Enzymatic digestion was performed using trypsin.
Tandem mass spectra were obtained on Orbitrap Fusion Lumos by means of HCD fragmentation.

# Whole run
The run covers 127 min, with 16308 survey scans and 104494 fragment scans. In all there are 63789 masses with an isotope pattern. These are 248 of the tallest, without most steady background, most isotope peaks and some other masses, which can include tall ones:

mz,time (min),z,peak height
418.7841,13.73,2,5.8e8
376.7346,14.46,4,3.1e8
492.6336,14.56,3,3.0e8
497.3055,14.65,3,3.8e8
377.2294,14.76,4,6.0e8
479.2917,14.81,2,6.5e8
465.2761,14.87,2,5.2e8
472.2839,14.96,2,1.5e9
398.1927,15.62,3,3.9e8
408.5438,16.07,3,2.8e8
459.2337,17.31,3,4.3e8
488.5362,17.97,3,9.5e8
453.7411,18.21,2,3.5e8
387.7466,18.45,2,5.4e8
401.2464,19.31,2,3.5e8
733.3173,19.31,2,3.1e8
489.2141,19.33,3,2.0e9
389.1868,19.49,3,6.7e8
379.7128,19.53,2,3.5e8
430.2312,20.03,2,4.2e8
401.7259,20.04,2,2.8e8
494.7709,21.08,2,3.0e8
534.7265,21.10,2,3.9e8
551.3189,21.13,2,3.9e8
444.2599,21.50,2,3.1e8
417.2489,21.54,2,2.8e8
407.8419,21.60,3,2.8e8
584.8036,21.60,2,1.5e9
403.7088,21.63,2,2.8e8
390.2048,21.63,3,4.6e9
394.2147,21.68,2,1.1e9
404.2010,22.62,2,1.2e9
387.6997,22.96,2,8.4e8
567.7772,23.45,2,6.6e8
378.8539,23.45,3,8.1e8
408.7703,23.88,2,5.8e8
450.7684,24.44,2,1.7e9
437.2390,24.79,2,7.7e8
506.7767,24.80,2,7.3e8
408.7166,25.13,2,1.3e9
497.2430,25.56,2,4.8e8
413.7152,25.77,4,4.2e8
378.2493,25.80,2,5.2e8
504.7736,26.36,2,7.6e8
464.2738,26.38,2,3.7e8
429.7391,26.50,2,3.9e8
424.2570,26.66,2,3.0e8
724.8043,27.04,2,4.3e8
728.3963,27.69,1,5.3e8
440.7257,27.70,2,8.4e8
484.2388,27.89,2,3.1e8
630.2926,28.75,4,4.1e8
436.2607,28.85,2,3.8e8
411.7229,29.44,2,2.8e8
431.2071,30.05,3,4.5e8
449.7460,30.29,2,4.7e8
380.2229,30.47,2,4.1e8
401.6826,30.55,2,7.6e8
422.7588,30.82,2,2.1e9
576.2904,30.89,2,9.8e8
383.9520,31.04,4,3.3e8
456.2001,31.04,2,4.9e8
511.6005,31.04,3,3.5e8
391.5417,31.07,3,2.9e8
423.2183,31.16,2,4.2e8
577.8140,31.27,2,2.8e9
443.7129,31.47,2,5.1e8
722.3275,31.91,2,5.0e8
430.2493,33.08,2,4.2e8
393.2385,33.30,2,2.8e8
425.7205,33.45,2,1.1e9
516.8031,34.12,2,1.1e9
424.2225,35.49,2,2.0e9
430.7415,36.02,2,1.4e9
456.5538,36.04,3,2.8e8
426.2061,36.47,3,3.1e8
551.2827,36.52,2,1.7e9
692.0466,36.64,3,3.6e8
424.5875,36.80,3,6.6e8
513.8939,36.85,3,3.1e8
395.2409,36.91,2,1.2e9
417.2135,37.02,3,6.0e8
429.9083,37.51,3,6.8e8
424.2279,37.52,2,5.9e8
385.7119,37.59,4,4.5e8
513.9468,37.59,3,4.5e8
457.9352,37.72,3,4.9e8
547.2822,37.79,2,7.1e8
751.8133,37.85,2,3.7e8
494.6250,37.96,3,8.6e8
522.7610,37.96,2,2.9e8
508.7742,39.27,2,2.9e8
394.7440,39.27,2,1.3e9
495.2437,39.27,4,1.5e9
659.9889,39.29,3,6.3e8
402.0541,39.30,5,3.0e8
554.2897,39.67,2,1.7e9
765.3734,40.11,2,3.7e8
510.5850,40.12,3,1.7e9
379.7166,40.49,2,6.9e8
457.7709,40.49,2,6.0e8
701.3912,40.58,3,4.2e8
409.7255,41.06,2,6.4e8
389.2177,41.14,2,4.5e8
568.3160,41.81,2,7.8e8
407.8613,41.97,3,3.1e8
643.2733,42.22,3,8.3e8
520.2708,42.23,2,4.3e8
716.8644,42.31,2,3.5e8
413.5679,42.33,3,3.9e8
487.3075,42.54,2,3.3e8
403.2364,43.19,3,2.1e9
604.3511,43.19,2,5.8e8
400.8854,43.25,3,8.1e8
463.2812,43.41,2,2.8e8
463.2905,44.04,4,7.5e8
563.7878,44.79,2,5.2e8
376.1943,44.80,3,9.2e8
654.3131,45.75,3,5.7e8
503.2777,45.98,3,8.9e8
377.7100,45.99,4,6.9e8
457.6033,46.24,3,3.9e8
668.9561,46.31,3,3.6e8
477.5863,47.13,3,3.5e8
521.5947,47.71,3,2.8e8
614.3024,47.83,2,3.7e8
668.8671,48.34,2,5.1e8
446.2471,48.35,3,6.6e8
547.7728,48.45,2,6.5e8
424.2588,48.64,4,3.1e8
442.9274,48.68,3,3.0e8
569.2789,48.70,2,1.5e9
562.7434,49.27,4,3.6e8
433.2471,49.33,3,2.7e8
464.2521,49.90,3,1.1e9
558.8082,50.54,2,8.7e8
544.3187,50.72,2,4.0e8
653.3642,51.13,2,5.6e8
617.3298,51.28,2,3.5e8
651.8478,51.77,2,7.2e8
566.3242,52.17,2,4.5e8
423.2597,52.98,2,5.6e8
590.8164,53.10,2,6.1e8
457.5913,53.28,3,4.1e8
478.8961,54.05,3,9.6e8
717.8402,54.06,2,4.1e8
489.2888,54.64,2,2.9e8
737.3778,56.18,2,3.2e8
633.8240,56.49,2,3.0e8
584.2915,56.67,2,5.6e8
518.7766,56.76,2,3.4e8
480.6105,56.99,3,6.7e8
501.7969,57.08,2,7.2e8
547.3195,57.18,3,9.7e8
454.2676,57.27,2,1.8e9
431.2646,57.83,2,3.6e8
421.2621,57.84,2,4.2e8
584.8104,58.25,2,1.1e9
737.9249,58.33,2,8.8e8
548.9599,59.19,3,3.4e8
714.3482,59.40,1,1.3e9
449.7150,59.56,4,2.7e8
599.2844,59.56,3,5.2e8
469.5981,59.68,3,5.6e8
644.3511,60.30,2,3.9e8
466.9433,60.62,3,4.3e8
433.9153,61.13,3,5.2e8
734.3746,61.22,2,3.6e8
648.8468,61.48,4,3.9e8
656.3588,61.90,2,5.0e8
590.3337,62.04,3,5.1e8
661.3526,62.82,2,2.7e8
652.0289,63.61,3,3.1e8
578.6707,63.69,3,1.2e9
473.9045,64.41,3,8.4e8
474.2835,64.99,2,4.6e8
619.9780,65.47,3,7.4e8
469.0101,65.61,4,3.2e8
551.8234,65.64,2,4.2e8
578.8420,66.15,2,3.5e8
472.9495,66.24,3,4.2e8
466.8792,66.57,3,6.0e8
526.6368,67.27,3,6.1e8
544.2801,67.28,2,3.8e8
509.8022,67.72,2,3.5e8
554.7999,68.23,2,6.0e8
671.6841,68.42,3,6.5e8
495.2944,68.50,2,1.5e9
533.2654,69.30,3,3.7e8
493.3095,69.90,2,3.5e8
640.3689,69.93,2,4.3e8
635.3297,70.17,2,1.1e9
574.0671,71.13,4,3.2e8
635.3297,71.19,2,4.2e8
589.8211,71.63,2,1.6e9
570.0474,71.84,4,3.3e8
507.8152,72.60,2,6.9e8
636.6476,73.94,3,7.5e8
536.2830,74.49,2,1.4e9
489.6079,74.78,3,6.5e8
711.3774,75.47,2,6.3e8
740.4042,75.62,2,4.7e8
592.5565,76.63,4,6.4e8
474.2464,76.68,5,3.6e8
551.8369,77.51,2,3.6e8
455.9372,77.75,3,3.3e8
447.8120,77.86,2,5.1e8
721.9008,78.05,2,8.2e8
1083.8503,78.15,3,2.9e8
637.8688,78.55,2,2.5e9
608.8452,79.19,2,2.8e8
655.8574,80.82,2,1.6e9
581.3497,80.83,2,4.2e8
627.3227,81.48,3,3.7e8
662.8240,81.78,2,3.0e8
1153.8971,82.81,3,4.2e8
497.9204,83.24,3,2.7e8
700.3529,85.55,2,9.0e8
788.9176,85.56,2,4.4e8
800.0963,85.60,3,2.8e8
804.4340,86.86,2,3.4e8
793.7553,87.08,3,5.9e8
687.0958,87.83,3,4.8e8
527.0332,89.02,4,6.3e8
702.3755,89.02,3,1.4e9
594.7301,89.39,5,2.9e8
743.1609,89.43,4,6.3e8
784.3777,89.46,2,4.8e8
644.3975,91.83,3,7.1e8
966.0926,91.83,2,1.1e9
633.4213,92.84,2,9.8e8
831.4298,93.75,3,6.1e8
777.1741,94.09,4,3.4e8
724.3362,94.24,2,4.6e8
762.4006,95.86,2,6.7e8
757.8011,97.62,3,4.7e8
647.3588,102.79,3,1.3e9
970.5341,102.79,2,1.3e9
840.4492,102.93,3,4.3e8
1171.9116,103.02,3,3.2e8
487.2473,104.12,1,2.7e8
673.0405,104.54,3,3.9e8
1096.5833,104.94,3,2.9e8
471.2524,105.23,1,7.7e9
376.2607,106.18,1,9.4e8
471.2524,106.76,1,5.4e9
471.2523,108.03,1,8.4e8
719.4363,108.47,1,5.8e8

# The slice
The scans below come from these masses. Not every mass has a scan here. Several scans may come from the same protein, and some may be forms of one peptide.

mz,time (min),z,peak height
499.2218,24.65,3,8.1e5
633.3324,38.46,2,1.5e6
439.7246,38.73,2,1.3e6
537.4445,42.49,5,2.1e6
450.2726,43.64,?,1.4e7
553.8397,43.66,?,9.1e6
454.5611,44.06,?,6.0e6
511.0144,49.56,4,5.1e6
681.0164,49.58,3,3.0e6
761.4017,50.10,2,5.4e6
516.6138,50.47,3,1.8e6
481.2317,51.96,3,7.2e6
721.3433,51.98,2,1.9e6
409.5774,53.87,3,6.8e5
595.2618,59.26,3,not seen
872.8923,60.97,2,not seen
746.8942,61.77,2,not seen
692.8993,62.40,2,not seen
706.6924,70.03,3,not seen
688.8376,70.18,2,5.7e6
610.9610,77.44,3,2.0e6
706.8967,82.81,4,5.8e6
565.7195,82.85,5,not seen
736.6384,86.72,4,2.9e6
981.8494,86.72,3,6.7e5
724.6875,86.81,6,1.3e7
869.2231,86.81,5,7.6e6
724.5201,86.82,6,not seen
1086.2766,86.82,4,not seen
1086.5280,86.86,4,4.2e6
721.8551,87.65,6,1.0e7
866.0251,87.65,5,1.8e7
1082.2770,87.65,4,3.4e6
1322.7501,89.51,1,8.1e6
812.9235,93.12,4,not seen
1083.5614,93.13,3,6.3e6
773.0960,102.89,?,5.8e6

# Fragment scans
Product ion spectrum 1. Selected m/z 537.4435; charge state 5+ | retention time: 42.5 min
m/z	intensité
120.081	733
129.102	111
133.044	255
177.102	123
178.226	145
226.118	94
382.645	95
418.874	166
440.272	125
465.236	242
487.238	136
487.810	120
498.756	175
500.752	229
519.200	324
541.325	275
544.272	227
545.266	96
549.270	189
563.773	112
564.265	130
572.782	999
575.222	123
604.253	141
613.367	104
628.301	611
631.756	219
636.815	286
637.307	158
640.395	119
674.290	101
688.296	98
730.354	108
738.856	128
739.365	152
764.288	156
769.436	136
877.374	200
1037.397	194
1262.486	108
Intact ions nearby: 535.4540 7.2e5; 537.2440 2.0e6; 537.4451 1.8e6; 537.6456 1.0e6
Peptide: GTRC[Carbamidomethyl]EC[Carbamidomethyl]IC[Carbamidomethyl]PAGFQGSAC[Carbamidomethyl]EVTHRK at M+2 [almost certain, 99%]
Fragment ions: [(440.272, "y3"), (541.325, "y4"), (640.395, "y5"), (769.436, "y6"), (465.236, "y7^2"), (500.752, "y8^2"), (544.272, "y9^2"), (572.782, "y10^2"), (636.815, "y11^2"), (738.856, "y13^2"), (604.253, "b5"), (764.288, "b6"), (382.645, "b6^2"), (877.374, "b7"), (1037.397, "b8"), (519.200, "b8^2"), (1262.486, "b11"), (631.756, "b11^2"), (129.102, "y1-18"), (563.773, "y10-18^2"), (564.265, "y10-17^2"), (628.301, "y11-17^2"), (730.354, "y13-17^2"), (226.118, "PAG internal"), (120.081, "F immonium"), (133.044, "C(cam) immonium")]

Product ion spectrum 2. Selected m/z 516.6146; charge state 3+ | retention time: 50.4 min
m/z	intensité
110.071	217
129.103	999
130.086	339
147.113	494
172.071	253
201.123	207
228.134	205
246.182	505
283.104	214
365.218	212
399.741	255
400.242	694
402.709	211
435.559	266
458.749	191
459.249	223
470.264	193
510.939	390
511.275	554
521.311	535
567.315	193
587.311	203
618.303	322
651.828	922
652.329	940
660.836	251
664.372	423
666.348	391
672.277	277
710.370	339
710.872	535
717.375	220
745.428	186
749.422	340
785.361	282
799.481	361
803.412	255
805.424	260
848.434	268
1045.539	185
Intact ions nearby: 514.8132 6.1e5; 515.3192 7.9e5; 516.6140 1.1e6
Peptide: KVQFELHYQEVK [almost certain, 99%]
Fragment ions: [(147.113, "y1"), (246.182, "y2"), (666.348, "y5"), (803.412, "y6"), (458.749, "y7^2"), (660.836, "y10^2"), (710.370, "y11^2"), (745.428, "b6"), (587.311, "b9^2"), (651.828, "b10^2"), (129.103, "y1-18"), (130.086, "y1-17"), (652.329, "y10-17^2"), (510.939, "parent-17^3"), (228.134, "VQ internal"), (110.071, "H immonium"), (459.249, "y7^2 iso1"), (511.275, "parent-17^3 iso1"), (710.872, "y11^2 iso1")]

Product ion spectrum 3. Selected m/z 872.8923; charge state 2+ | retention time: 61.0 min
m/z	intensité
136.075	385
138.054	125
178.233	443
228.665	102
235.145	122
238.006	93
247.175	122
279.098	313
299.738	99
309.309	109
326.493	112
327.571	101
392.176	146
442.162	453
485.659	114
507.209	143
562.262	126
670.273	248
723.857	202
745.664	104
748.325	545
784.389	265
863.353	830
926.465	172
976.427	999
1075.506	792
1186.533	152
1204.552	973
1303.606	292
Peptide: YDYVEVIDGENESGR [almost certain, 99%]
Fragment ions: [(562.262, "y5"), (748.325, "y7"), (863.353, "y8"), (976.427, "y9"), (1075.506, "y10"), (1204.552, "y11"), (1303.606, "y12"), (279.098, "b2"), (442.162, "b3"), (670.273, "b5"), (1186.533, "y11-18"), (507.209, "DYVE internal"), (136.075, "Y immonium")]

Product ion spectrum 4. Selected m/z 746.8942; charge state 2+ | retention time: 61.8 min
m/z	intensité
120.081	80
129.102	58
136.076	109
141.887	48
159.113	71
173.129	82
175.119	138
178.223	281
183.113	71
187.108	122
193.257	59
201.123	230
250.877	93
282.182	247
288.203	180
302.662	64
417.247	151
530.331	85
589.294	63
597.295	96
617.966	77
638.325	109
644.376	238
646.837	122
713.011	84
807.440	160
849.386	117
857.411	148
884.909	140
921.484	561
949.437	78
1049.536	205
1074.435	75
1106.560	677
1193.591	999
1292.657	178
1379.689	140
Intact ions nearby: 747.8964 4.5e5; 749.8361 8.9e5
Peptide: ISVSGQNYNLELR [almost certain, 99%]
Fragment ions: [(175.119, "y1"), (288.203, "y2"), (417.247, "y3"), (530.331, "y4"), (644.376, "y5"), (807.440, "y6"), (921.484, "y7"), (1049.536, "y8"), (1106.560, "y9"), (1193.591, "y10"), (597.295, "y10^2"), (1292.657, "y11"), (646.837, "y11^2"), (1379.689, "y12"), (201.123, "b2"), (638.325, "y11-17^2"), (183.113, "b2-18"), (282.182, "b3-18"), (173.129, "a2"), (159.113, "SV-28 internal"), (187.108, "SV internal"), (136.076, "Y immonium")]

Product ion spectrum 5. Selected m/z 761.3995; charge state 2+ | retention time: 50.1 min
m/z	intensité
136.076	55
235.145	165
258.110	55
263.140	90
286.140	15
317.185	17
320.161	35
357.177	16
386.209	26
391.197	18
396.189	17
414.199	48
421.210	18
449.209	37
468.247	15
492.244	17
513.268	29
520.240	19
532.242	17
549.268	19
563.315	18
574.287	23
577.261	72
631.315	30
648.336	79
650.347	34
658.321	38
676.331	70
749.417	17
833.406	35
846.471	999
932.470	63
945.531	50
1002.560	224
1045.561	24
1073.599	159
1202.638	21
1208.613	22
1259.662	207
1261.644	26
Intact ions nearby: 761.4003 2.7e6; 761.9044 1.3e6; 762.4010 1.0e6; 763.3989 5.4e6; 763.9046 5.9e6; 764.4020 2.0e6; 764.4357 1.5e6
Peptide: YVGEAGVPVSSTISR [almost certain, 99%]
Fragment ions: [(563.315, "y5"), (650.347, "y6"), (749.417, "y7"), (846.471, "y8"), (945.531, "y9"), (1002.560, "y10"), (1073.599, "y11"), (1202.638, "y12"), (1259.662, "y13"), (263.140, "b2"), (320.161, "b3"), (449.209, "b4"), (520.240, "b5"), (577.261, "b6"), (676.331, "b7"), (658.321, "b7-18"), (235.145, "a2"), (421.210, "a4"), (492.244, "a5"), (549.268, "a6"), (648.336, "a7"), (258.110, "GEA internal"), (286.140, "VGE internal"), (357.177, "VGEA internal"), (136.076, "Y immonium")]

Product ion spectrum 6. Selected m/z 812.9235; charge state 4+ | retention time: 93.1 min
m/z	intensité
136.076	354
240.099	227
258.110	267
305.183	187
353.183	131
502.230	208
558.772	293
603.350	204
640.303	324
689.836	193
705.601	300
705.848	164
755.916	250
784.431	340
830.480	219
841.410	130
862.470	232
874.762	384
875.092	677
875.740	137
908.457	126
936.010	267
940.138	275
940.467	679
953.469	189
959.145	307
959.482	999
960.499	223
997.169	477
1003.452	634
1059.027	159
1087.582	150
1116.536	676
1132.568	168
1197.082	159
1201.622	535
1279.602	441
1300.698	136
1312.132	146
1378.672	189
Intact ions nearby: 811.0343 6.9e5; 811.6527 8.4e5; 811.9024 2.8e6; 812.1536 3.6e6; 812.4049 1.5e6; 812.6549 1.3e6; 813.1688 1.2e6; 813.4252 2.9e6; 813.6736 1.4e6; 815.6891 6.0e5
Peptide: NPREDYLDIYVFGVGPLVNQENINALASK [highly likely, 90%]
Fragment ions: [(305.183, "y3"), (603.350, "y6"), (830.480, "y8"), (1087.582, "y10"), (1201.622, "y11"), (1300.698, "y12"), (755.916, "y14^2"), (784.431, "y15^2"), (862.470, "y17^2"), (936.010, "y18^2"), (1003.452, "b8"), (502.230, "b8^2"), (1116.536, "b9"), (558.772, "b9^2"), (1279.602, "b10"), (640.303, "b10^2"), (1378.672, "b11"), (689.836, "b11^2"), (841.410, "b14^2"), (240.099, "QE-18 internal"), (258.110, "QE internal"), (136.076, "Y immonium")]

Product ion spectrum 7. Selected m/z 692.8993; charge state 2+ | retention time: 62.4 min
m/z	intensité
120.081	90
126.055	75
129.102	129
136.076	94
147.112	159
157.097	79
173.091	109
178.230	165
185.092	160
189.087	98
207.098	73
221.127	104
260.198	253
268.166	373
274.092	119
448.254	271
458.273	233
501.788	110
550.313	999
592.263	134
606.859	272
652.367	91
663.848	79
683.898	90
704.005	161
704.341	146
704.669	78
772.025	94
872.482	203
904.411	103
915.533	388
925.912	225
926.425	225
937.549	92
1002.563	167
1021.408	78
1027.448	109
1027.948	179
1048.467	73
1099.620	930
Peptide: ATLPSPEKLPGFK [almost certain, 99%]
Fragment ions: [(147.112, "y1"), (448.254, "y4"), (915.533, "y8"), (458.273, "y8^2"), (1002.563, "y9"), (501.788, "y9^2"), (1099.620, "y10"), (550.313, "y10^2"), (606.859, "y11^2"), (173.091, "b2"), (937.549, "b9"), (129.102, "y1-18"), (268.166, "b3-18"), (683.898, "parent-18^2"), (157.097, "PS-28 internal"), (185.092, "PS internal"), (652.367, "PSPEKL internal"), (120.081, "F immonium")]

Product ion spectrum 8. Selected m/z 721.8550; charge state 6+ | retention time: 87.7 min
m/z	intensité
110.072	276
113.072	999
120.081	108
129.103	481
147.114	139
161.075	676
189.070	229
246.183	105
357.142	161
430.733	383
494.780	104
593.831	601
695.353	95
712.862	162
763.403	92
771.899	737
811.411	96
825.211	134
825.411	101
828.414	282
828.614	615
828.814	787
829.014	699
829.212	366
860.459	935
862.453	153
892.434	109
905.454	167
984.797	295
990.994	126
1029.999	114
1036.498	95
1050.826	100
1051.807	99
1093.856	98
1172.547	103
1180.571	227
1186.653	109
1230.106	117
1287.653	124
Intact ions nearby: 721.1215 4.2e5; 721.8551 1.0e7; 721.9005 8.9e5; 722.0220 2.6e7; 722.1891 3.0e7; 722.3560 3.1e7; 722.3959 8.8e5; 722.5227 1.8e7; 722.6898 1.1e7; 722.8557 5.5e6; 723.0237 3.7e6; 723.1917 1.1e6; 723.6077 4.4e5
Peptide: GMSAQTHGLLGQFFHPFDFQVSDVHPGSDPTKPDATMVVK [highly likely, 90%]
Fragment ions: [(147.114, "y1"), (246.183, "y2"), (763.403, "y7"), (860.459, "y8"), (430.733, "y8^2"), (494.780, "y9^2"), (1186.653, "y11"), (593.831, "y11^2"), (771.899, "y15^2"), (990.994, "y19^2"), (905.454, "y25^3"), (189.070, "b2"), (129.103, "y1-18"), (1036.498, "b11-17"), (161.075, "a2"), (357.142, "PGSD internal"), (110.072, "H immonium"), (120.081, "F immonium")]

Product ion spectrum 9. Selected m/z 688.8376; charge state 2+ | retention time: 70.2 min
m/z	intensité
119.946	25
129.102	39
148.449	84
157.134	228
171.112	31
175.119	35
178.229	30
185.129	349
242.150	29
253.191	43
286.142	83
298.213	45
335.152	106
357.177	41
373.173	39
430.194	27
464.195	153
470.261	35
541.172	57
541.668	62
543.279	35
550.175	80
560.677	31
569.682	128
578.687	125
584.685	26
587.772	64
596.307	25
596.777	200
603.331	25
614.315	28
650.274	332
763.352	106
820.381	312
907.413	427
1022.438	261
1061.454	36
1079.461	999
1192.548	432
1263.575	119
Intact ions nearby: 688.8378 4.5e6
Peptide: LALGDSGLWEC[Carbamidomethyl]R [almost certain, 99%]
Fragment ions: [(175.119, "y1"), (335.152, "y2"), (464.195, "y3"), (650.274, "y4"), (763.352, "y5"), (820.381, "y6"), (907.413, "y7"), (1022.438, "y8"), (1079.461, "y9"), (1192.548, "y10"), (596.777, "y10^2"), (1263.575, "y11"), (185.129, "b2"), (298.213, "b3"), (470.261, "b5"), (614.315, "b7"), (1061.454, "y9-18"), (587.772, "y10-18^2"), (596.307, "b7-18"), (157.134, "a2"), (171.112, "LG internal"), (242.150, "ALG internal"), (286.142, "LGD internal"), (357.177, "ALGD internal"), (373.173, "LGDS internal")]

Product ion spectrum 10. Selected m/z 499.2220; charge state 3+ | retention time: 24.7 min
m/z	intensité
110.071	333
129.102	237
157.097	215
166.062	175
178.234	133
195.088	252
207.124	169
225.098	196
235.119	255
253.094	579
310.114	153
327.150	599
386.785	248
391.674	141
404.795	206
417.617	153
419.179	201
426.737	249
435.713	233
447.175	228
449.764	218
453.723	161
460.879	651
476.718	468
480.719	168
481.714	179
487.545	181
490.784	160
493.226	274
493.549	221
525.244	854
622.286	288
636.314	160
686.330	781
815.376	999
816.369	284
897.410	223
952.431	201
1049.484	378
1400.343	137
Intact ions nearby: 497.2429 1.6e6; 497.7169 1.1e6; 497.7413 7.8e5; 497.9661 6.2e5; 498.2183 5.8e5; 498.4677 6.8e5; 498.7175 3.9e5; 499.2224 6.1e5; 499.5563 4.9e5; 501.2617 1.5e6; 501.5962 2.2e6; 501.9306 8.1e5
Peptide: DHGHPHESYNFR [almost certain, 99%]
Fragment ions: [(686.330, "y5"), (815.376, "y6"), (952.431, "y7"), (476.718, "y7^2"), (1049.484, "y8"), (525.244, "y8^2"), (622.286, "y10^2"), (460.879, "y11^3"), (253.094, "b2"), (310.114, "b3"), (447.175, "b4"), (225.098, "a2"), (419.179, "a4"), (493.549, "parent-17^3"), (195.088, "HG internal"), (207.124, "HP-28 internal"), (235.119, "HP internal"), (110.071, "H immonium")]

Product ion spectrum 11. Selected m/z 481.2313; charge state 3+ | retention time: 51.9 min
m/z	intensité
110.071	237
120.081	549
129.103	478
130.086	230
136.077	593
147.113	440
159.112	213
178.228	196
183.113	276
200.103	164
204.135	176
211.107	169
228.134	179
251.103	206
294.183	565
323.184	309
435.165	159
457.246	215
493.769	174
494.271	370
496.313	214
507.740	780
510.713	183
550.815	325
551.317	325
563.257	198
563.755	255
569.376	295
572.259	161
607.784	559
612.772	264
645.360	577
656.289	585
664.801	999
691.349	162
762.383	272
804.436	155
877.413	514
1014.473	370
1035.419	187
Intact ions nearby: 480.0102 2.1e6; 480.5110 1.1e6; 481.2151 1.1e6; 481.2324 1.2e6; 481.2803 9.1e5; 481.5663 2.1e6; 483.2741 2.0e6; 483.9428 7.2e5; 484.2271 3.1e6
Peptide: LNAEHDGTFYFK [almost certain, 99%]
Fragment ions: [(147.113, "y1"), (294.183, "y2"), (457.246, "y3"), (762.383, "y6"), (877.413, "y7"), (1014.473, "y8"), (507.740, "y8^2"), (572.259, "y9^2"), (607.784, "y10^2"), (664.801, "y11^2"), (228.134, "b2"), (129.103, "y1-18"), (130.086, "y1-17"), (563.257, "y9-18^2"), (656.289, "y11-17^2"), (211.107, "b2-17"), (110.071, "H immonium"), (120.081, "F immonium"), (136.077, "Y immonium"), (563.755, "y9-18^2 iso1")]

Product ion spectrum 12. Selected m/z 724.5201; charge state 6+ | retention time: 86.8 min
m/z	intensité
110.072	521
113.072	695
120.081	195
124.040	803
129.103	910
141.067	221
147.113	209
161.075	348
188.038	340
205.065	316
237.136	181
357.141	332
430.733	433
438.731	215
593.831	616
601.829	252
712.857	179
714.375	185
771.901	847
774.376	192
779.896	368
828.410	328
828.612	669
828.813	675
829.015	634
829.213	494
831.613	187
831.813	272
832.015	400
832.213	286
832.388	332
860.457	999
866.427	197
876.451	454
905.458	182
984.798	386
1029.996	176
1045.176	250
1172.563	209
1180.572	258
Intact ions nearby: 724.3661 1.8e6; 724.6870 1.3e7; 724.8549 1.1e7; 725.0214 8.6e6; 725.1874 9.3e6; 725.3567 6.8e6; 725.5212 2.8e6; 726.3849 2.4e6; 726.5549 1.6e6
Compared with scan 8, this peptide measures about 15.99 Da heavier. Shared peaks include that scan's y1, y8, y8^2, y11^2 and y15^2. Shifted by that mass: scan 8's b2 to 205.065.
Peptide: GM[Oxidation]SAQTHGLLGQFFHPFDFQVSDVHPGSDPTKPDATMVVK [about even, 60%]; other [about even, 40%]
Fragment ions: [(147.113, "y1"), (860.457, "y8"), (430.733, "y8^2"), (593.831, "y11^2"), (771.901, "y15^2"), (205.065, "b2"), (129.103, "y1-18"), (141.067, "b2-64"), (1172.563, "b21-18^2"), (357.141, "PGSD internal"), (110.072, "H immonium"), (120.081, "F immonium")]

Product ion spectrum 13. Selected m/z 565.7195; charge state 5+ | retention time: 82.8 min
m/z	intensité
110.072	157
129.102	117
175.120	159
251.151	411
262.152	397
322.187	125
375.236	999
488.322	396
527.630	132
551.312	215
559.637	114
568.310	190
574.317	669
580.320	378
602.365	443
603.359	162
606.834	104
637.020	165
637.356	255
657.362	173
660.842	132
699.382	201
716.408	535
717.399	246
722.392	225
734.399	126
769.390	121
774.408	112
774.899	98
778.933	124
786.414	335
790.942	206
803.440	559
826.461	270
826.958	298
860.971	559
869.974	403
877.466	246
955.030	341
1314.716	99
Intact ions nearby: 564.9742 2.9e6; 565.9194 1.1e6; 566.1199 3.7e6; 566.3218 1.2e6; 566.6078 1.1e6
Peptide: LHALAAHTFLHTPGLASLGLSNNLLSR [almost certain, 99%]
Fragment ions: [(175.120, "y1"), (262.152, "y2"), (375.236, "y3"), (488.322, "y4"), (602.365, "y5"), (716.408, "y6"), (803.440, "y7"), (251.151, "b2"), (322.187, "b3"), (606.834, "b11^2"), (657.362, "b12^2"), (734.399, "b14^2"), (790.942, "b15^2"), (527.630, "b15^3"), (826.461, "b16^2"), (551.312, "b16^3"), (869.974, "b17^2"), (580.320, "b17^3"), (955.030, "b19^2"), (637.020, "b19^3"), (699.382, "y6-17"), (786.414, "y7-17"), (860.971, "b17-18^2"), (110.072, "H immonium"), (637.356, "b19^3 iso1"), (826.958, "b16^2 iso1")]

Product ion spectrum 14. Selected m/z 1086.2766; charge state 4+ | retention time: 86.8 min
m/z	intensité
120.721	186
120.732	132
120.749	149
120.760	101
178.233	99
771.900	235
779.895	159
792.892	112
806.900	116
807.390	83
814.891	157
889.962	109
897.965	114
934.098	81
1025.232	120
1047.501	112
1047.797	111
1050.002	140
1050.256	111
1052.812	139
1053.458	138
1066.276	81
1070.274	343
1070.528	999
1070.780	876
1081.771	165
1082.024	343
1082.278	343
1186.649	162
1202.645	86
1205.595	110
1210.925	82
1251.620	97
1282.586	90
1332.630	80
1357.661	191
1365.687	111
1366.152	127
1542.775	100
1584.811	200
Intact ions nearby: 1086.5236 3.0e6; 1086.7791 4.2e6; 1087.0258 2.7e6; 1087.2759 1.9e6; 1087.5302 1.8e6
Peptide: GM[Oxidation]SAQTHGLLGQFFHPFDFQVSDVHPGSDPTKPDATMVVK [about even, 60%]; other [about even, 40%]
Fragment ions: [(1186.649, "y11"), (1542.775, "y15"), (771.900, "y15^2"), (889.962, "y17^2"), (1357.661, "y25^2"), (814.891, "b15^2"), (1282.586, "b23^2"), (934.098, "b25^3"), (1052.812, "b29^3"), (1070.274, "parent-64^4"), (1081.771, "parent-18^4"), (1082.024, "parent-17^4"), (1070.528, "parent-64^4 iso1"), (1070.780, "parent-64^4 iso2"), (1082.278, "parent-17^4 iso1")]

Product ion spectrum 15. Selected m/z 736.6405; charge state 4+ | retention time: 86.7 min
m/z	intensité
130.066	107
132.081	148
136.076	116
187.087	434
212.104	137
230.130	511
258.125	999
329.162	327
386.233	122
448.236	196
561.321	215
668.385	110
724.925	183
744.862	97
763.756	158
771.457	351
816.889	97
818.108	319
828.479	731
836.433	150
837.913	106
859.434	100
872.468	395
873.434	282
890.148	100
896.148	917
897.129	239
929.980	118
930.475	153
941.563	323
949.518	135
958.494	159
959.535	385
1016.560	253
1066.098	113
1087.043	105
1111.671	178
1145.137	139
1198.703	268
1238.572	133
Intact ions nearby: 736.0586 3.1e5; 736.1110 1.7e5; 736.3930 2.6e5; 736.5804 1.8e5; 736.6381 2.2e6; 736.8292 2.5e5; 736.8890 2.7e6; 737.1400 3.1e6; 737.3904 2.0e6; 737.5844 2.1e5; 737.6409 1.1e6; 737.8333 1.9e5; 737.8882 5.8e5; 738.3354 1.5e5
Peptide: AWAYYSAVNPEKDIHSGLIGPLLIC[Carbamidomethyl]R [almost certain, 99%]
Fragment ions: [(448.236, "y3"), (561.321, "y4"), (771.457, "y6"), (386.233, "y6^2"), (828.479, "y7"), (941.563, "y8"), (1111.671, "y10"), (1198.703, "y11"), (668.385, "y12^2"), (724.925, "y13^2"), (959.535, "y17^2"), (1016.560, "y18^2"), (1066.098, "y19^2"), (1145.137, "y21^2"), (763.756, "y21^3"), (818.108, "y22^3"), (872.468, "y23^3"), (896.148, "y24^3"), (258.125, "b2"), (329.162, "b3"), (1087.043, "b20^2"), (230.130, "a2"), (212.104, "NP internal"), (136.076, "Y immonium")]

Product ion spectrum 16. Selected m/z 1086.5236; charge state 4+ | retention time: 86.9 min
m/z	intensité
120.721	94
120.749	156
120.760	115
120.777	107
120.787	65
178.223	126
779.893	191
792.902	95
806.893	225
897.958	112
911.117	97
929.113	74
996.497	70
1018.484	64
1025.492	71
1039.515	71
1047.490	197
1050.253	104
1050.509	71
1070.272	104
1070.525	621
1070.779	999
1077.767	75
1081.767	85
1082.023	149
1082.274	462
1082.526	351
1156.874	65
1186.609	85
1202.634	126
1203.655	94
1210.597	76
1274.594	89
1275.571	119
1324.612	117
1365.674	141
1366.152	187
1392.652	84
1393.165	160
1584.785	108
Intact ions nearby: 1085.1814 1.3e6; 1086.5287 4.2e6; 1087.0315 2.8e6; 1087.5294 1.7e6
Peptide: GMSAQTHGLLGQFFHPFDFQVSDVHPGSDPTKPDATM[Oxidation]VVK at M+1 [less likely, 30%]; GMSAQTHGLLGQFFHPFDFQ[Deamidated]VSDVHPGSDPTKPDATM[Oxidation]VVK [less likely, 25%]; other [about even, 45%]
Fragment ions, assuming the first: [(1202.634, "y11"), (779.893, "y15^2"), (897.958, "y17^2"), (1365.674, "y25^2"), (1210.597, "y33^3"), (996.497, "b10"), (806.893, "b15^2"), (1274.594, "b23^2"), (1392.652, "b25^2"), (1047.490, "b29^3"), (1039.515, "y20-18^2"), (1070.272, "parent-64^4"), (1081.767, "parent-18^4"), (1082.023, "parent-17^4"), (1070.525, "parent-64^4 iso1"), (1070.779, "parent-64^4 iso2"), (1082.274, "parent-17^4 iso1"), (1082.526, "parent-17^4 iso2"), (1393.165, "b25^2 iso1")]

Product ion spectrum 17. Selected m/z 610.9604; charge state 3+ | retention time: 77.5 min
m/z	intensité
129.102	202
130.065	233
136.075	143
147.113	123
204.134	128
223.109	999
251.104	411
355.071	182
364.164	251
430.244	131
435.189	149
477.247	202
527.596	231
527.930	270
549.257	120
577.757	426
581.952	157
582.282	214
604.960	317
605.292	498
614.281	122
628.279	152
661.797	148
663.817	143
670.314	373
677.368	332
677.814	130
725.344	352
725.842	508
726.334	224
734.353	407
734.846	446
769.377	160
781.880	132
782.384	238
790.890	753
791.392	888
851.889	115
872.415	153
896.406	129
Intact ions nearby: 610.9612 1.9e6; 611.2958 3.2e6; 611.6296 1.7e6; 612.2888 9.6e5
Peptide: SYIQLEPVADTVIC[Carbamidomethyl]GK + a calcium ion in place of two protons (+37.947 Da) (site open) [highly likely, 90%]
Fragment ions: [(147.113, "y1"), (204.134, "y2"), (364.164, "y3"), (477.247, "y4"), (677.368, "y6"), (670.314, "y12^2"), (734.353, "y13^2"), (790.890, "y14^2"), (527.596, "y14^3"), (872.415, "y15^2"), (581.952, "y15^3"), (251.104, "b2"), (129.102, "y1-18"), (661.797, "y12-17^2"), (725.344, "y13-18^2"), (725.842, "y13-17^2"), (781.880, "y14-18^2"), (782.384, "y14-17^2"), (223.109, "a2"), (604.960, "parent-18^3"), (605.292, "parent-17^3"), (136.075, "Y immonium"), (527.930, "y14^3 iso1"), (582.282, "y15^3 iso1"), (791.392, "y14^2 iso1")]

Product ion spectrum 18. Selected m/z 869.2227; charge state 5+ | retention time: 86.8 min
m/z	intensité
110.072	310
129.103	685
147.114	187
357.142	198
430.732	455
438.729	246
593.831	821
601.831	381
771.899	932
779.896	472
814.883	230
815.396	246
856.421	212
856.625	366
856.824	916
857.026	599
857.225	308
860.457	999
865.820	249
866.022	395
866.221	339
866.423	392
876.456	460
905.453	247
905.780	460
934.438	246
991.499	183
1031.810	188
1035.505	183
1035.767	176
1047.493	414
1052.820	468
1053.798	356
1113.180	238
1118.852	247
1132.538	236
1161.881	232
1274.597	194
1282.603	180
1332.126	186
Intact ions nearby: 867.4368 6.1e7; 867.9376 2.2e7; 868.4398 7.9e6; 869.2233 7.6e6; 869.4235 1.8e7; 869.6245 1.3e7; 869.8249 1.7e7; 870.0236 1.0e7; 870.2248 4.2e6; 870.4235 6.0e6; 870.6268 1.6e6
Compared with scan 8, this peptide measures about 15.99 Da heavier. Shared peaks include scan 8's y1, y8, y8^2, y11^2, y15^2 and y25^3.
Peptide: GM[Oxidation]SAQTHGLLGQFFHPFDFQVSDVHPGSDPTKPDATMVVK [about even, 50%]; GMSAQTHGLLGQFFHPFDFQVSDVHPGSDPTKPDATM[Oxidation]VVK [less likely, 5%]; other [about even, 45%]
Fragment ions, assuming the first: [(147.114, "y1"), (860.457, "y8"), (430.732, "y8^2"), (593.831, "y11^2"), (771.899, "y15^2"), (905.453, "y25^3"), (814.883, "b15^2"), (1282.603, "b23^2"), (1332.126, "b24^2"), (1052.820, "b29^3"), (1118.852, "b31^3"), (129.103, "y1-18"), (856.421, "parent-64^5"), (865.820, "parent-17^5"), (357.142, "PGSD internal"), (110.072, "H immonium"), (856.625, "parent-64^5 iso1"), (856.824, "parent-64^5 iso2"), (857.026, "parent-64^5 iso3"), (866.022, "parent-17^5 iso1"), (866.221, "parent-17^5 iso2"), (866.423, "parent-17^5 iso3"), (905.780, "y25^3 iso1")]

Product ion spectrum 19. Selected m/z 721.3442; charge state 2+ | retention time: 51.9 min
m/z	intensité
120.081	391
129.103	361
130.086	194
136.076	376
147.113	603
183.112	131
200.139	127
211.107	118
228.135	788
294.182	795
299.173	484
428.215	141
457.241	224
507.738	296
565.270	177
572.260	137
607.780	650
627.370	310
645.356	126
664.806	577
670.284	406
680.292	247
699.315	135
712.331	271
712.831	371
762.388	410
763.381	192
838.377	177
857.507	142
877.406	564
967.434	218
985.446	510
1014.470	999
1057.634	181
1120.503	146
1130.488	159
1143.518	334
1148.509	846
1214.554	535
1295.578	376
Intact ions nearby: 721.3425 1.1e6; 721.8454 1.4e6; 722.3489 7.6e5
The same neutral mass as scan 11, at another charge and at about the same time. The peaks in common include that scan's y3, y6, y7, y8, y8^2, y9^2, y10^2 and y11^2.
Peptide: LNAEHDGTFYFK [almost certain, 99%]
Fragment ions: [(147.113, "y1"), (294.182, "y2"), (457.241, "y3"), (762.388, "y6"), (877.406, "y7"), (1014.470, "y8"), (507.738, "y8^2"), (1143.518, "y9"), (572.260, "y9^2"), (1214.554, "y10"), (607.780, "y10^2"), (664.806, "y11^2"), (228.135, "b2"), (299.173, "b3"), (428.215, "b4"), (565.270, "b5"), (680.292, "b6"), (838.377, "b8"), (985.446, "b9"), (1148.509, "b10"), (1295.578, "b11"), (129.103, "y1-18"), (130.086, "y1-17"), (211.107, "b2-17"), (967.434, "b9-18"), (1130.488, "b10-18"), (200.139, "a2"), (1120.503, "a10"), (712.331, "parent-18^2"), (712.831, "parent-17^2"), (120.081, "F immonium"), (136.076, "Y immonium")]

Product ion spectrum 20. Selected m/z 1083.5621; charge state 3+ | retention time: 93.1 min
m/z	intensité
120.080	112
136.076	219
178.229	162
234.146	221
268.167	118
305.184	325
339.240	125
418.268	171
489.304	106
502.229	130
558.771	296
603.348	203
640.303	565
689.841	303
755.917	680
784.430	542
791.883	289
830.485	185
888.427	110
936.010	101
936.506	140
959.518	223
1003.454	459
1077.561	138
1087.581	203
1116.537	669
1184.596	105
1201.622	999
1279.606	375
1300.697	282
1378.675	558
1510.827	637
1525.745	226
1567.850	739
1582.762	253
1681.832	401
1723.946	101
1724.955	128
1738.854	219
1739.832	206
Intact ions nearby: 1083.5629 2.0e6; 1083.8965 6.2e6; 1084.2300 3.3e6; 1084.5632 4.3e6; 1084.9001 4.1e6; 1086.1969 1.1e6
Same neutral mass as scan 6, at another charge and at about the same time. Shared peaks include that scan's y6, y8, y10, y11, y12, y14^2, y15^2 and y18^2.
Peptide: NPREDYLDIYVFGVGPLVNQENINALASK [almost certain, 99%]
Fragment ions: [(234.146, "y2"), (305.184, "y3"), (418.268, "y4"), (489.304, "y5"), (603.348, "y6"), (830.485, "y8"), (959.518, "y9"), (1087.581, "y10"), (1201.622, "y11"), (1300.697, "y12"), (1510.827, "y14"), (755.917, "y14^2"), (1567.850, "y15"), (784.430, "y15^2"), (1723.946, "y17"), (936.010, "y18^2"), (888.427, "b7"), (1003.454, "b8"), (502.229, "b8^2"), (1116.537, "b9"), (558.771, "b9^2"), (1279.606, "b10"), (640.303, "b10^2"), (1378.675, "b11"), (689.841, "b11^2"), (1525.745, "b12"), (1582.762, "b13"), (791.883, "b13^2"), (1681.832, "b14"), (1738.854, "b15"), (1184.596, "y11-17"), (1077.561, "parent-18^3"), (268.167, "GPL internal"), (120.080, "F immonium"), (136.076, "Y immonium"), (936.506, "y18^2 iso1"), (1724.955, "y17 iso1")]

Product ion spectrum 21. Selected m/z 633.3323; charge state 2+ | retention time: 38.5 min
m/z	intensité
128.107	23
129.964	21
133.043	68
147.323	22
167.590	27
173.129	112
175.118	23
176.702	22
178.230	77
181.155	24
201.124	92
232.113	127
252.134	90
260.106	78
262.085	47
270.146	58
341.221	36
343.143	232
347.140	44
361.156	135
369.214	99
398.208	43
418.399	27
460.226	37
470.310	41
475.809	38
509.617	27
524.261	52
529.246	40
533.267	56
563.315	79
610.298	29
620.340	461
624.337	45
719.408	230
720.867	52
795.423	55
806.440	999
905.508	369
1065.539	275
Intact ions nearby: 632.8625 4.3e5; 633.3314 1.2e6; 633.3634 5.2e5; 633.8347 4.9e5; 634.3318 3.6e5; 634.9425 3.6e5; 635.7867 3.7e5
Peptide: VTC[Carbamidomethyl]VSVGSTTVR [almost certain, 99%]
Fragment ions: [(175.118, "y1"), (563.315, "y5"), (620.340, "y6"), (719.408, "y7"), (806.440, "y8"), (905.508, "y9"), (1065.539, "y10"), (533.267, "y10^2"), (201.124, "b2"), (361.156, "b3"), (460.226, "b4"), (343.143, "b3-18"), (529.246, "b5-18"), (173.129, "a2"), (232.113, "C[Carbamidomethyl]V-28 internal"), (260.106, "C[Carbamidomethyl]V internal"), (262.085, "TC[Carbamidomethyl] internal"), (347.140, "C[Carbamidomethyl]VS internal"), (133.043, "C(cam) immonium")]

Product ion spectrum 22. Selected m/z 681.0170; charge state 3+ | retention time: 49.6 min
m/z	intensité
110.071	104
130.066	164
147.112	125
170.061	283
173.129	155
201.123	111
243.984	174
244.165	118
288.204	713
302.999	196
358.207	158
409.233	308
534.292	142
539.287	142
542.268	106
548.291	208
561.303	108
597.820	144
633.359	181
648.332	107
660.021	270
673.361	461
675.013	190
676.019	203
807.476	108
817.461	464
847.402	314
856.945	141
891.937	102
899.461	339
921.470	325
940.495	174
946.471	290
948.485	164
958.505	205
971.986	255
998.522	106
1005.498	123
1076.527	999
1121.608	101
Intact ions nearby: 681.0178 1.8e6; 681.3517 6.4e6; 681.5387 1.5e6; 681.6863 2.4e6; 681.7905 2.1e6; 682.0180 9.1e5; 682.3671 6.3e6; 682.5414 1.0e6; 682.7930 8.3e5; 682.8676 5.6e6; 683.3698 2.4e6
Peptide: GSVFLRNPSHVNELC[Carbamidomethyl]SPK [highly likely, 90%]
Fragment ions: [(147.112, "y1"), (244.165, "y2"), (847.402, "y7"), (946.471, "y8"), (542.268, "y9^2"), (899.461, "y15^2"), (958.505, "b9"), (548.291, "b10^2"), (597.820, "b11^2"), (940.495, "b9-18"), (539.287, "b10-18^2"), (675.013, "parent-18^3"), (110.071, "H immonium")]

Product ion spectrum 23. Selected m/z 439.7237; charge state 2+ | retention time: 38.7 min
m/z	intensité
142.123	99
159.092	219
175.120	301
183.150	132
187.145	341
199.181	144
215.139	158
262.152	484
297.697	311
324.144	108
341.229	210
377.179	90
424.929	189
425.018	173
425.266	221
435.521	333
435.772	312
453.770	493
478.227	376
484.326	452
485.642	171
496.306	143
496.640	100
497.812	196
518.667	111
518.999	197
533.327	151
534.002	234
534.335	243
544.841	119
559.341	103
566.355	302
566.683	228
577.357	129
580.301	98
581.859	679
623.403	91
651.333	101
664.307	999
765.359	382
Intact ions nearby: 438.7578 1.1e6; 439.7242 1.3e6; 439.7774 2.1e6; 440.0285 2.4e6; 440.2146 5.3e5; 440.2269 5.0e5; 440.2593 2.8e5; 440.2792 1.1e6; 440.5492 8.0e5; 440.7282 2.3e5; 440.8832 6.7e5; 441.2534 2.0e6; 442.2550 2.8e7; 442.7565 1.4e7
Peptide: LTWTDSR [almost certain, 99%]
Fragment ions: [(175.120, "y1"), (262.152, "y2"), (377.179, "y3"), (478.227, "y4"), (664.307, "y5"), (765.359, "y6"), (215.139, "b2"), (324.144, "y5-17^2"), (187.145, "a2"), (159.092, "W immonium")]

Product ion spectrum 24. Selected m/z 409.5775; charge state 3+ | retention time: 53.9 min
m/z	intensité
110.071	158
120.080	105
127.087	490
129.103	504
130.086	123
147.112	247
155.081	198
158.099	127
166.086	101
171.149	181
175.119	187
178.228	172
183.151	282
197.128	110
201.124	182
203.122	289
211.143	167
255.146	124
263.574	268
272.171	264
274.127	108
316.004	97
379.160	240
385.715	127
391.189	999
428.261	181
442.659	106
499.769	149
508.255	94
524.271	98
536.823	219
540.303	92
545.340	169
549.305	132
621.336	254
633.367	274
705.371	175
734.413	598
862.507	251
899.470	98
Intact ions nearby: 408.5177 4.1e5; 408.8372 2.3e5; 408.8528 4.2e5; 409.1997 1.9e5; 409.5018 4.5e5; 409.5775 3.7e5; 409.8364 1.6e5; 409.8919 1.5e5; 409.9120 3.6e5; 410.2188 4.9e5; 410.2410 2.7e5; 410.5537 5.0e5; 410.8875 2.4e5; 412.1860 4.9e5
Peptide: GPPLKPLTFEK [almost certain, 99%]
Fragment ions: [(147.112, "y1"), (524.271, "y4"), (734.413, "y6"), (862.507, "y7"), (536.823, "y9^2"), (155.081, "b2"), (129.103, "y1-18"), (130.086, "y1-17"), (127.087, "a2"), (120.080, "F immonium")]

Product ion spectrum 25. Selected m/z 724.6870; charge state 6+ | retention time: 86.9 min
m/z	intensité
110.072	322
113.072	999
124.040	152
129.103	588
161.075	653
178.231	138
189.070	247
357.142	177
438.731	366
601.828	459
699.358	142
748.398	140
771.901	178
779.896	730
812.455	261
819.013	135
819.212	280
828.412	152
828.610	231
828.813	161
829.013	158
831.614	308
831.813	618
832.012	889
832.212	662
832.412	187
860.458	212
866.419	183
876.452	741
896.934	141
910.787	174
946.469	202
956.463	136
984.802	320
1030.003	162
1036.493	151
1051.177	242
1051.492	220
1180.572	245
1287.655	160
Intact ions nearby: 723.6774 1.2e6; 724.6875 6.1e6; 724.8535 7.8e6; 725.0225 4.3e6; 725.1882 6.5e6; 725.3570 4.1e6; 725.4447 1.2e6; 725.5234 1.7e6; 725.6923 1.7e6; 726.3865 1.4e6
Peptide: GMSAQTHGLLGQFFHPFDFQVSDVHPGSDPTKPDATM[Oxidation]VVK at M+1 [about even, 55%]; other [about even, 45%]
Fragment ions: [(876.452, "y8"), (438.731, "y8^2"), (601.828, "y11^2"), (779.896, "y15^2"), (699.358, "y20^3"), (910.787, "y25^3"), (956.463, "y26^3"), (189.070, "b2"), (129.103, "y1-18"), (812.455, "y8-64"), (946.469, "y18-18^2"), (1036.493, "b11-17"), (1051.492, "b19-17^2"), (161.075, "a2"), (357.142, "PGSD internal"), (110.072, "H immonium")]

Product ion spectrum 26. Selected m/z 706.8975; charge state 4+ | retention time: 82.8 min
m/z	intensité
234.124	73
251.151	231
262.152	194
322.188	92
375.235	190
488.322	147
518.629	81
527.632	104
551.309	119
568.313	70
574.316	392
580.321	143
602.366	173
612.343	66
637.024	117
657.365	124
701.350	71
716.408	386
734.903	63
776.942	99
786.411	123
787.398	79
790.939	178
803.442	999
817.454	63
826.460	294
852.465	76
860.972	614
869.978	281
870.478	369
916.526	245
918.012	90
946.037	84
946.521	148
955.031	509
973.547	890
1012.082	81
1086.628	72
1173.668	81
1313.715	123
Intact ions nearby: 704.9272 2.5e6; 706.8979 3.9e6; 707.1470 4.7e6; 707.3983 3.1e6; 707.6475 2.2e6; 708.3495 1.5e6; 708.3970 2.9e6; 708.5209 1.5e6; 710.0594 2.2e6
The same neutral mass as scan 13, in a different charge state and at about the same time. Shared peaks include that scan's b19^2, b19^3, y2, y3, y4, y5, y6 and y7.
Peptide: LHALAAHTFLHTPGLASLGLSNNLLSR [almost certain, 99%]
Fragment ions: [(262.152, "y2"), (375.235, "y3"), (488.322, "y4"), (602.366, "y5"), (716.408, "y6"), (803.442, "y7"), (916.526, "y8"), (973.547, "y9"), (1086.628, "y10"), (1173.668, "y11"), (251.151, "b2"), (322.188, "b3"), (1313.715, "b12"), (657.365, "b12^2"), (790.939, "b15^2"), (527.632, "b15^3"), (826.460, "b16^2"), (551.309, "b16^3"), (869.978, "b17^2"), (580.321, "b17^3"), (955.031, "b19^2"), (637.024, "b19^3"), (817.454, "b24^3"), (786.411, "y7-17"), (860.972, "b17-18^2"), (870.478, "b17^2 iso1")]

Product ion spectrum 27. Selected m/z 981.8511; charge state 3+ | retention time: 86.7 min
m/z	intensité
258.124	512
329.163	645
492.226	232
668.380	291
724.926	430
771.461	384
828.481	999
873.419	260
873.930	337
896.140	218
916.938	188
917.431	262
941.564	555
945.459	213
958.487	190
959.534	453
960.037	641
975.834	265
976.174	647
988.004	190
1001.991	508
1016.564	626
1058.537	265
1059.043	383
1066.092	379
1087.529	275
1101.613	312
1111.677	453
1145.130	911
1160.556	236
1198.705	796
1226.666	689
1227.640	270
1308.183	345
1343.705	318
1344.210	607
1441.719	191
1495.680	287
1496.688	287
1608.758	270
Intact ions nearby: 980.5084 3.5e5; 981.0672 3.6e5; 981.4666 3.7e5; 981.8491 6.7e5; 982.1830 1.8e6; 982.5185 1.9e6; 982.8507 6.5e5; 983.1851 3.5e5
Same neutral mass as scan 15, at another charge and at about the same time. Recurring here: that scan's y11, y12^2, y13^2, y17^2, y18^2, y19^2, y21^2 and y24^3.
Peptide: AWAYYSAVNPEKDIHSGLIGPLLIC[Carbamidomethyl]R [almost certain, 99%]
Fragment ions: [(771.461, "y6"), (828.481, "y7"), (941.564, "y8"), (1111.677, "y10"), (1198.705, "y11"), (668.380, "y12^2"), (724.926, "y13^2"), (959.534, "y17^2"), (1016.564, "y18^2"), (1066.092, "y19^2"), (1101.613, "y20^2"), (1145.130, "y21^2"), (1226.666, "y22^2"), (1308.183, "y23^2"), (1343.705, "y24^2"), (896.140, "y24^3"), (258.124, "b2"), (329.163, "b3"), (492.226, "b4"), (1495.680, "b13"), (1608.758, "b14"), (873.419, "b15^2"), (916.938, "b16^2"), (945.459, "b17^2"), (1001.991, "b18^2"), (1058.537, "b19^2"), (975.834, "parent-18^3"), (976.174, "parent-17^3"), (960.037, "y17^2 iso1"), (1059.043, "b19^2 iso1"), (1344.210, "y24^2 iso1"), (1496.688, "b13 iso1")]

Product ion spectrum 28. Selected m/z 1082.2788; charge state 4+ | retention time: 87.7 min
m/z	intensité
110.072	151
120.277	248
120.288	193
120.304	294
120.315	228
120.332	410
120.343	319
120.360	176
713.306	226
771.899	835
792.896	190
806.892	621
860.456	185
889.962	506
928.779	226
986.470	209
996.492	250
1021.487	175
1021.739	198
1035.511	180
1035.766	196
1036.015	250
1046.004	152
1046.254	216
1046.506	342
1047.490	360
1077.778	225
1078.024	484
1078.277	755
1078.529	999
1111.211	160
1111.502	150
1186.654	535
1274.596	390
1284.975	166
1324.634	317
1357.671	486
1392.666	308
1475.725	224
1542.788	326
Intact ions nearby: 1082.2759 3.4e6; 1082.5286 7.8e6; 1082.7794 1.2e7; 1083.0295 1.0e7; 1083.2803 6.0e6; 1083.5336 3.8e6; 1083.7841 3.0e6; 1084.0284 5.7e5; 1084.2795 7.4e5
Same neutral mass as scan 8, in a different charge state and at about the same time. Recurring here: that scan's y8, y11 and y15^2.
Peptide: GMSAQTHGLLGQFFHPFDFQVSDVHPGSDPTKPDATMVVK [about even, 60%]; other [about even, 40%]
Fragment ions: [(860.456, "y8"), (1186.654, "y11"), (1542.788, "y15"), (771.899, "y15^2"), (889.962, "y17^2"), (1357.671, "y25^2"), (713.306, "b7"), (996.492, "b10"), (1475.725, "b14"), (806.892, "b15^2"), (986.470, "b18^2"), (1274.596, "b23^2"), (1392.666, "b25^2"), (928.779, "b25^3"), (1047.490, "b29^3"), (1035.511, "b11-18"), (1077.778, "parent-18^4"), (1078.024, "parent-17^4"), (110.072, "H immonium"), (1078.277, "parent-17^4 iso1"), (1078.529, "parent-17^4 iso2")]

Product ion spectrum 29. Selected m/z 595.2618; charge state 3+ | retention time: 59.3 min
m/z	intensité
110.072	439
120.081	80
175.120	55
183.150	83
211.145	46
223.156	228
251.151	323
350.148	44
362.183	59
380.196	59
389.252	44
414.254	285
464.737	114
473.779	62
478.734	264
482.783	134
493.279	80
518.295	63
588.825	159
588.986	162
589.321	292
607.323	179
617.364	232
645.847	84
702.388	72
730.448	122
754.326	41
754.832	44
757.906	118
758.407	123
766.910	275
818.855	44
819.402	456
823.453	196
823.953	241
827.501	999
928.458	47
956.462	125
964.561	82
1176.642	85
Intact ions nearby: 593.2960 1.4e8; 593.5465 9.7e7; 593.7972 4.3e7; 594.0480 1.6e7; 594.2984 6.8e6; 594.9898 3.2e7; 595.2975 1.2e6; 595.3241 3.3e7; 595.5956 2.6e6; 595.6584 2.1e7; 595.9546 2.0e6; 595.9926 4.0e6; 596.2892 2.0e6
Peptide: FEC[Carbamidomethyl]SHFSSYLEYSK [about even, 60%]; other [about even, 40%]
Fragment ions: [(754.326, "y12^2"), (818.855, "y13^2"), (110.072, "H immonium"), (120.081, "F immonium"), (754.832, "y12^2 iso1")]
Another precursor seems to contribute: HLEINPDHPIVETLR/3 at m/z 594.99, with y1 175.120, b2 251.151, b3 380.196, y3 389.252, b4 493.279, y4 518.295, b5 607.323, y5 617.364, y6 730.448, b7 819.402, y7 827.501, b8 956.462, y8 964.561, y10 1176.642

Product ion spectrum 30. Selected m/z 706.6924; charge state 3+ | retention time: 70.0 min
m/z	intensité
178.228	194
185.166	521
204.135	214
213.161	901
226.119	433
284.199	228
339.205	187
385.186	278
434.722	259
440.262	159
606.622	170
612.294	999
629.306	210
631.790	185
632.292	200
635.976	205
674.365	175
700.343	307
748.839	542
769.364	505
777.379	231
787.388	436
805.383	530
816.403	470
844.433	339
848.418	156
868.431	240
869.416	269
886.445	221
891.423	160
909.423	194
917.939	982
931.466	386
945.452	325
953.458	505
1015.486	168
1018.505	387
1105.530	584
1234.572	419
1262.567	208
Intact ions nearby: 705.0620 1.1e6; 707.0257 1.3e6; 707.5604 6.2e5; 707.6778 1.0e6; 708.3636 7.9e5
Peptide: VLAPQISFGPEMASEEERK [highly likely, 90%]
Fragment ions: [(777.379, "y6"), (848.418, "y7"), (1262.567, "y11"), (631.790, "y11^2"), (748.839, "y13^2"), (805.383, "y14^2"), (869.416, "y15^2"), (917.939, "y16^2"), (612.294, "y16^3"), (953.458, "y17^2"), (635.976, "y17^3"), (213.161, "b2"), (284.199, "b3"), (909.423, "y16-17^2"), (185.166, "a2"), (339.205, "PQI internal"), (632.292, "y11^2 iso1")]
Another precursor seems to contribute: HTFSGVASVESSSGEAFHVGK/3 at m/z 707.34, with y2 204.135, y4 440.262, b6 629.306, b7 700.343, y8 844.433, b9 886.445, y9 931.466, b10 1015.486, y10 1018.505, y11 1105.530, y12 1234.572

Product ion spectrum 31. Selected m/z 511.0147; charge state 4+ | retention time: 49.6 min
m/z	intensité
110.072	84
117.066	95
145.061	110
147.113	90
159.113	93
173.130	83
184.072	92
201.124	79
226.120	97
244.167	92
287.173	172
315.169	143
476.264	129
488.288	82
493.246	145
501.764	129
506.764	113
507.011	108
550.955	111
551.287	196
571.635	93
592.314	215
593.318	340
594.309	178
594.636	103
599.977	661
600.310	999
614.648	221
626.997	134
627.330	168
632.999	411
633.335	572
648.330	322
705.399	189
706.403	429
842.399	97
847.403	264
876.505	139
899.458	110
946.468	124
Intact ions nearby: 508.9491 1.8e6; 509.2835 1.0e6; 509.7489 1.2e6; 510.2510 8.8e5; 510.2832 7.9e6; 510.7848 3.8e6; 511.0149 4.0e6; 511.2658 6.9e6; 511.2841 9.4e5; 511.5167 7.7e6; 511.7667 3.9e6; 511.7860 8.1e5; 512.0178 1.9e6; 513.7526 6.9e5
The same neutral mass as scan 22, at another charge and at about the same time. The peaks in common include scan 22's y1, y2, y7, y8 and y15^2.
Peptide: GSVFLRNPSHVNELC[Carbamidomethyl]SPK [highly likely, 90%]
Fragment ions: [(147.113, "y1"), (244.167, "y2"), (847.403, "y7"), (946.468, "y8"), (550.955, "y14^3"), (899.458, "y15^2"), (599.977, "y15^3"), (632.999, "y16^3"), (145.061, "b2"), (226.120, "b3-18"), (117.066, "a2"), (110.072, "H immonium"), (551.287, "y14^3 iso1"), (600.310, "y15^3 iso1"), (633.335, "y16^3 iso1")]

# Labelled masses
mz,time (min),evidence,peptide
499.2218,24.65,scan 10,DHGHPHESYNFR
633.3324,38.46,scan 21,VTC[Carbamidomethyl]VSVGSTTVR
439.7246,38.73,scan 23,LTWTDSR
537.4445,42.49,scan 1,GTRC[Carbamidomethyl]EC[Carbamidomethyl]IC[Carbamidomethyl]PAGFQGSAC[Carbamidomethyl]EVTHRK at M+2
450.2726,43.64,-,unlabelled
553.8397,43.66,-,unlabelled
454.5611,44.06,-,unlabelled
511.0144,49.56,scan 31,GSVFLRNPSHVNELC[Carbamidomethyl]SPK
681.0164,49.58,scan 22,GSVFLRNPSHVNELC[Carbamidomethyl]SPK
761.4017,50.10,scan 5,YVGEAGVPVSSTISR
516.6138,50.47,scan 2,KVQFELHYQEVK
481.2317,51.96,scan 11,LNAEHDGTFYFK
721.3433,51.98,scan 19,LNAEHDGTFYFK
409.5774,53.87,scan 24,GPPLKPLTFEK
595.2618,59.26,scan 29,FEC[Carbamidomethyl]SHFSSYLEYSK (uncertain)
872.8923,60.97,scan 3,YDYVEVIDGENESGR
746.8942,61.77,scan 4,ISVSGQNYNLELR
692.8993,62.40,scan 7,ATLPSPEKLPGFK
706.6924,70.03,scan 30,VLAPQISFGPEMASEEERK
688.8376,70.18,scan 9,LALGDSGLWEC[Carbamidomethyl]R
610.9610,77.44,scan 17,SYIQLEPVADTVIC[Carbamidomethyl]GK with a calcium ion in place of two protons (+37.947 Da); the site is not settled
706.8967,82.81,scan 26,LHALAAHTFLHTPGLASLGLSNNLLSR
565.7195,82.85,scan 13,LHALAAHTFLHTPGLASLGLSNNLLSR
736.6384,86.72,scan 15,AWAYYSAVNPEKDIHSGLIGPLLIC[Carbamidomethyl]R
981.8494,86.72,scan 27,AWAYYSAVNPEKDIHSGLIGPLLIC[Carbamidomethyl]R
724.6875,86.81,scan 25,GMSAQTHGLLGQFFHPFDFQVSDVHPGSDPTKPDATM[Oxidation]VVK at M+1 (uncertain)
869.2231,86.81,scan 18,GM[Oxidation]SAQTHGLLGQFFHPFDFQVSDVHPGSDPTKPDATMVVK (uncertain)
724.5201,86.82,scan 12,GM[Oxidation]SAQTHGLLGQFFHPFDFQVSDVHPGSDPTKPDATMVVK (uncertain)
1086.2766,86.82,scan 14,GM[Oxidation]SAQTHGLLGQFFHPFDFQVSDVHPGSDPTKPDATMVVK (uncertain)
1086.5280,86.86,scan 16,GMSAQTHGLLGQFFHPFDFQVSDVHPGSDPTKPDATM[Oxidation]VVK at M+1 (only a guess)
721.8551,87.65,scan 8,GMSAQTHGLLGQFFHPFDFQVSDVHPGSDPTKPDATMVVK
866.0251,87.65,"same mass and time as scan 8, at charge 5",GMSAQTHGLLGQFFHPFDFQVSDVHPGSDPTKPDATMVVK
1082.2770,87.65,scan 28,GMSAQTHGLLGQFFHPFDFQVSDVHPGSDPTKPDATMVVK (uncertain)
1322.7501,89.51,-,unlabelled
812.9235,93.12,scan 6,NPREDYLDIYVFGVGPLVNQENINALASK
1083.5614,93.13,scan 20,NPREDYLDIYVFGVGPLVNQENINALASK
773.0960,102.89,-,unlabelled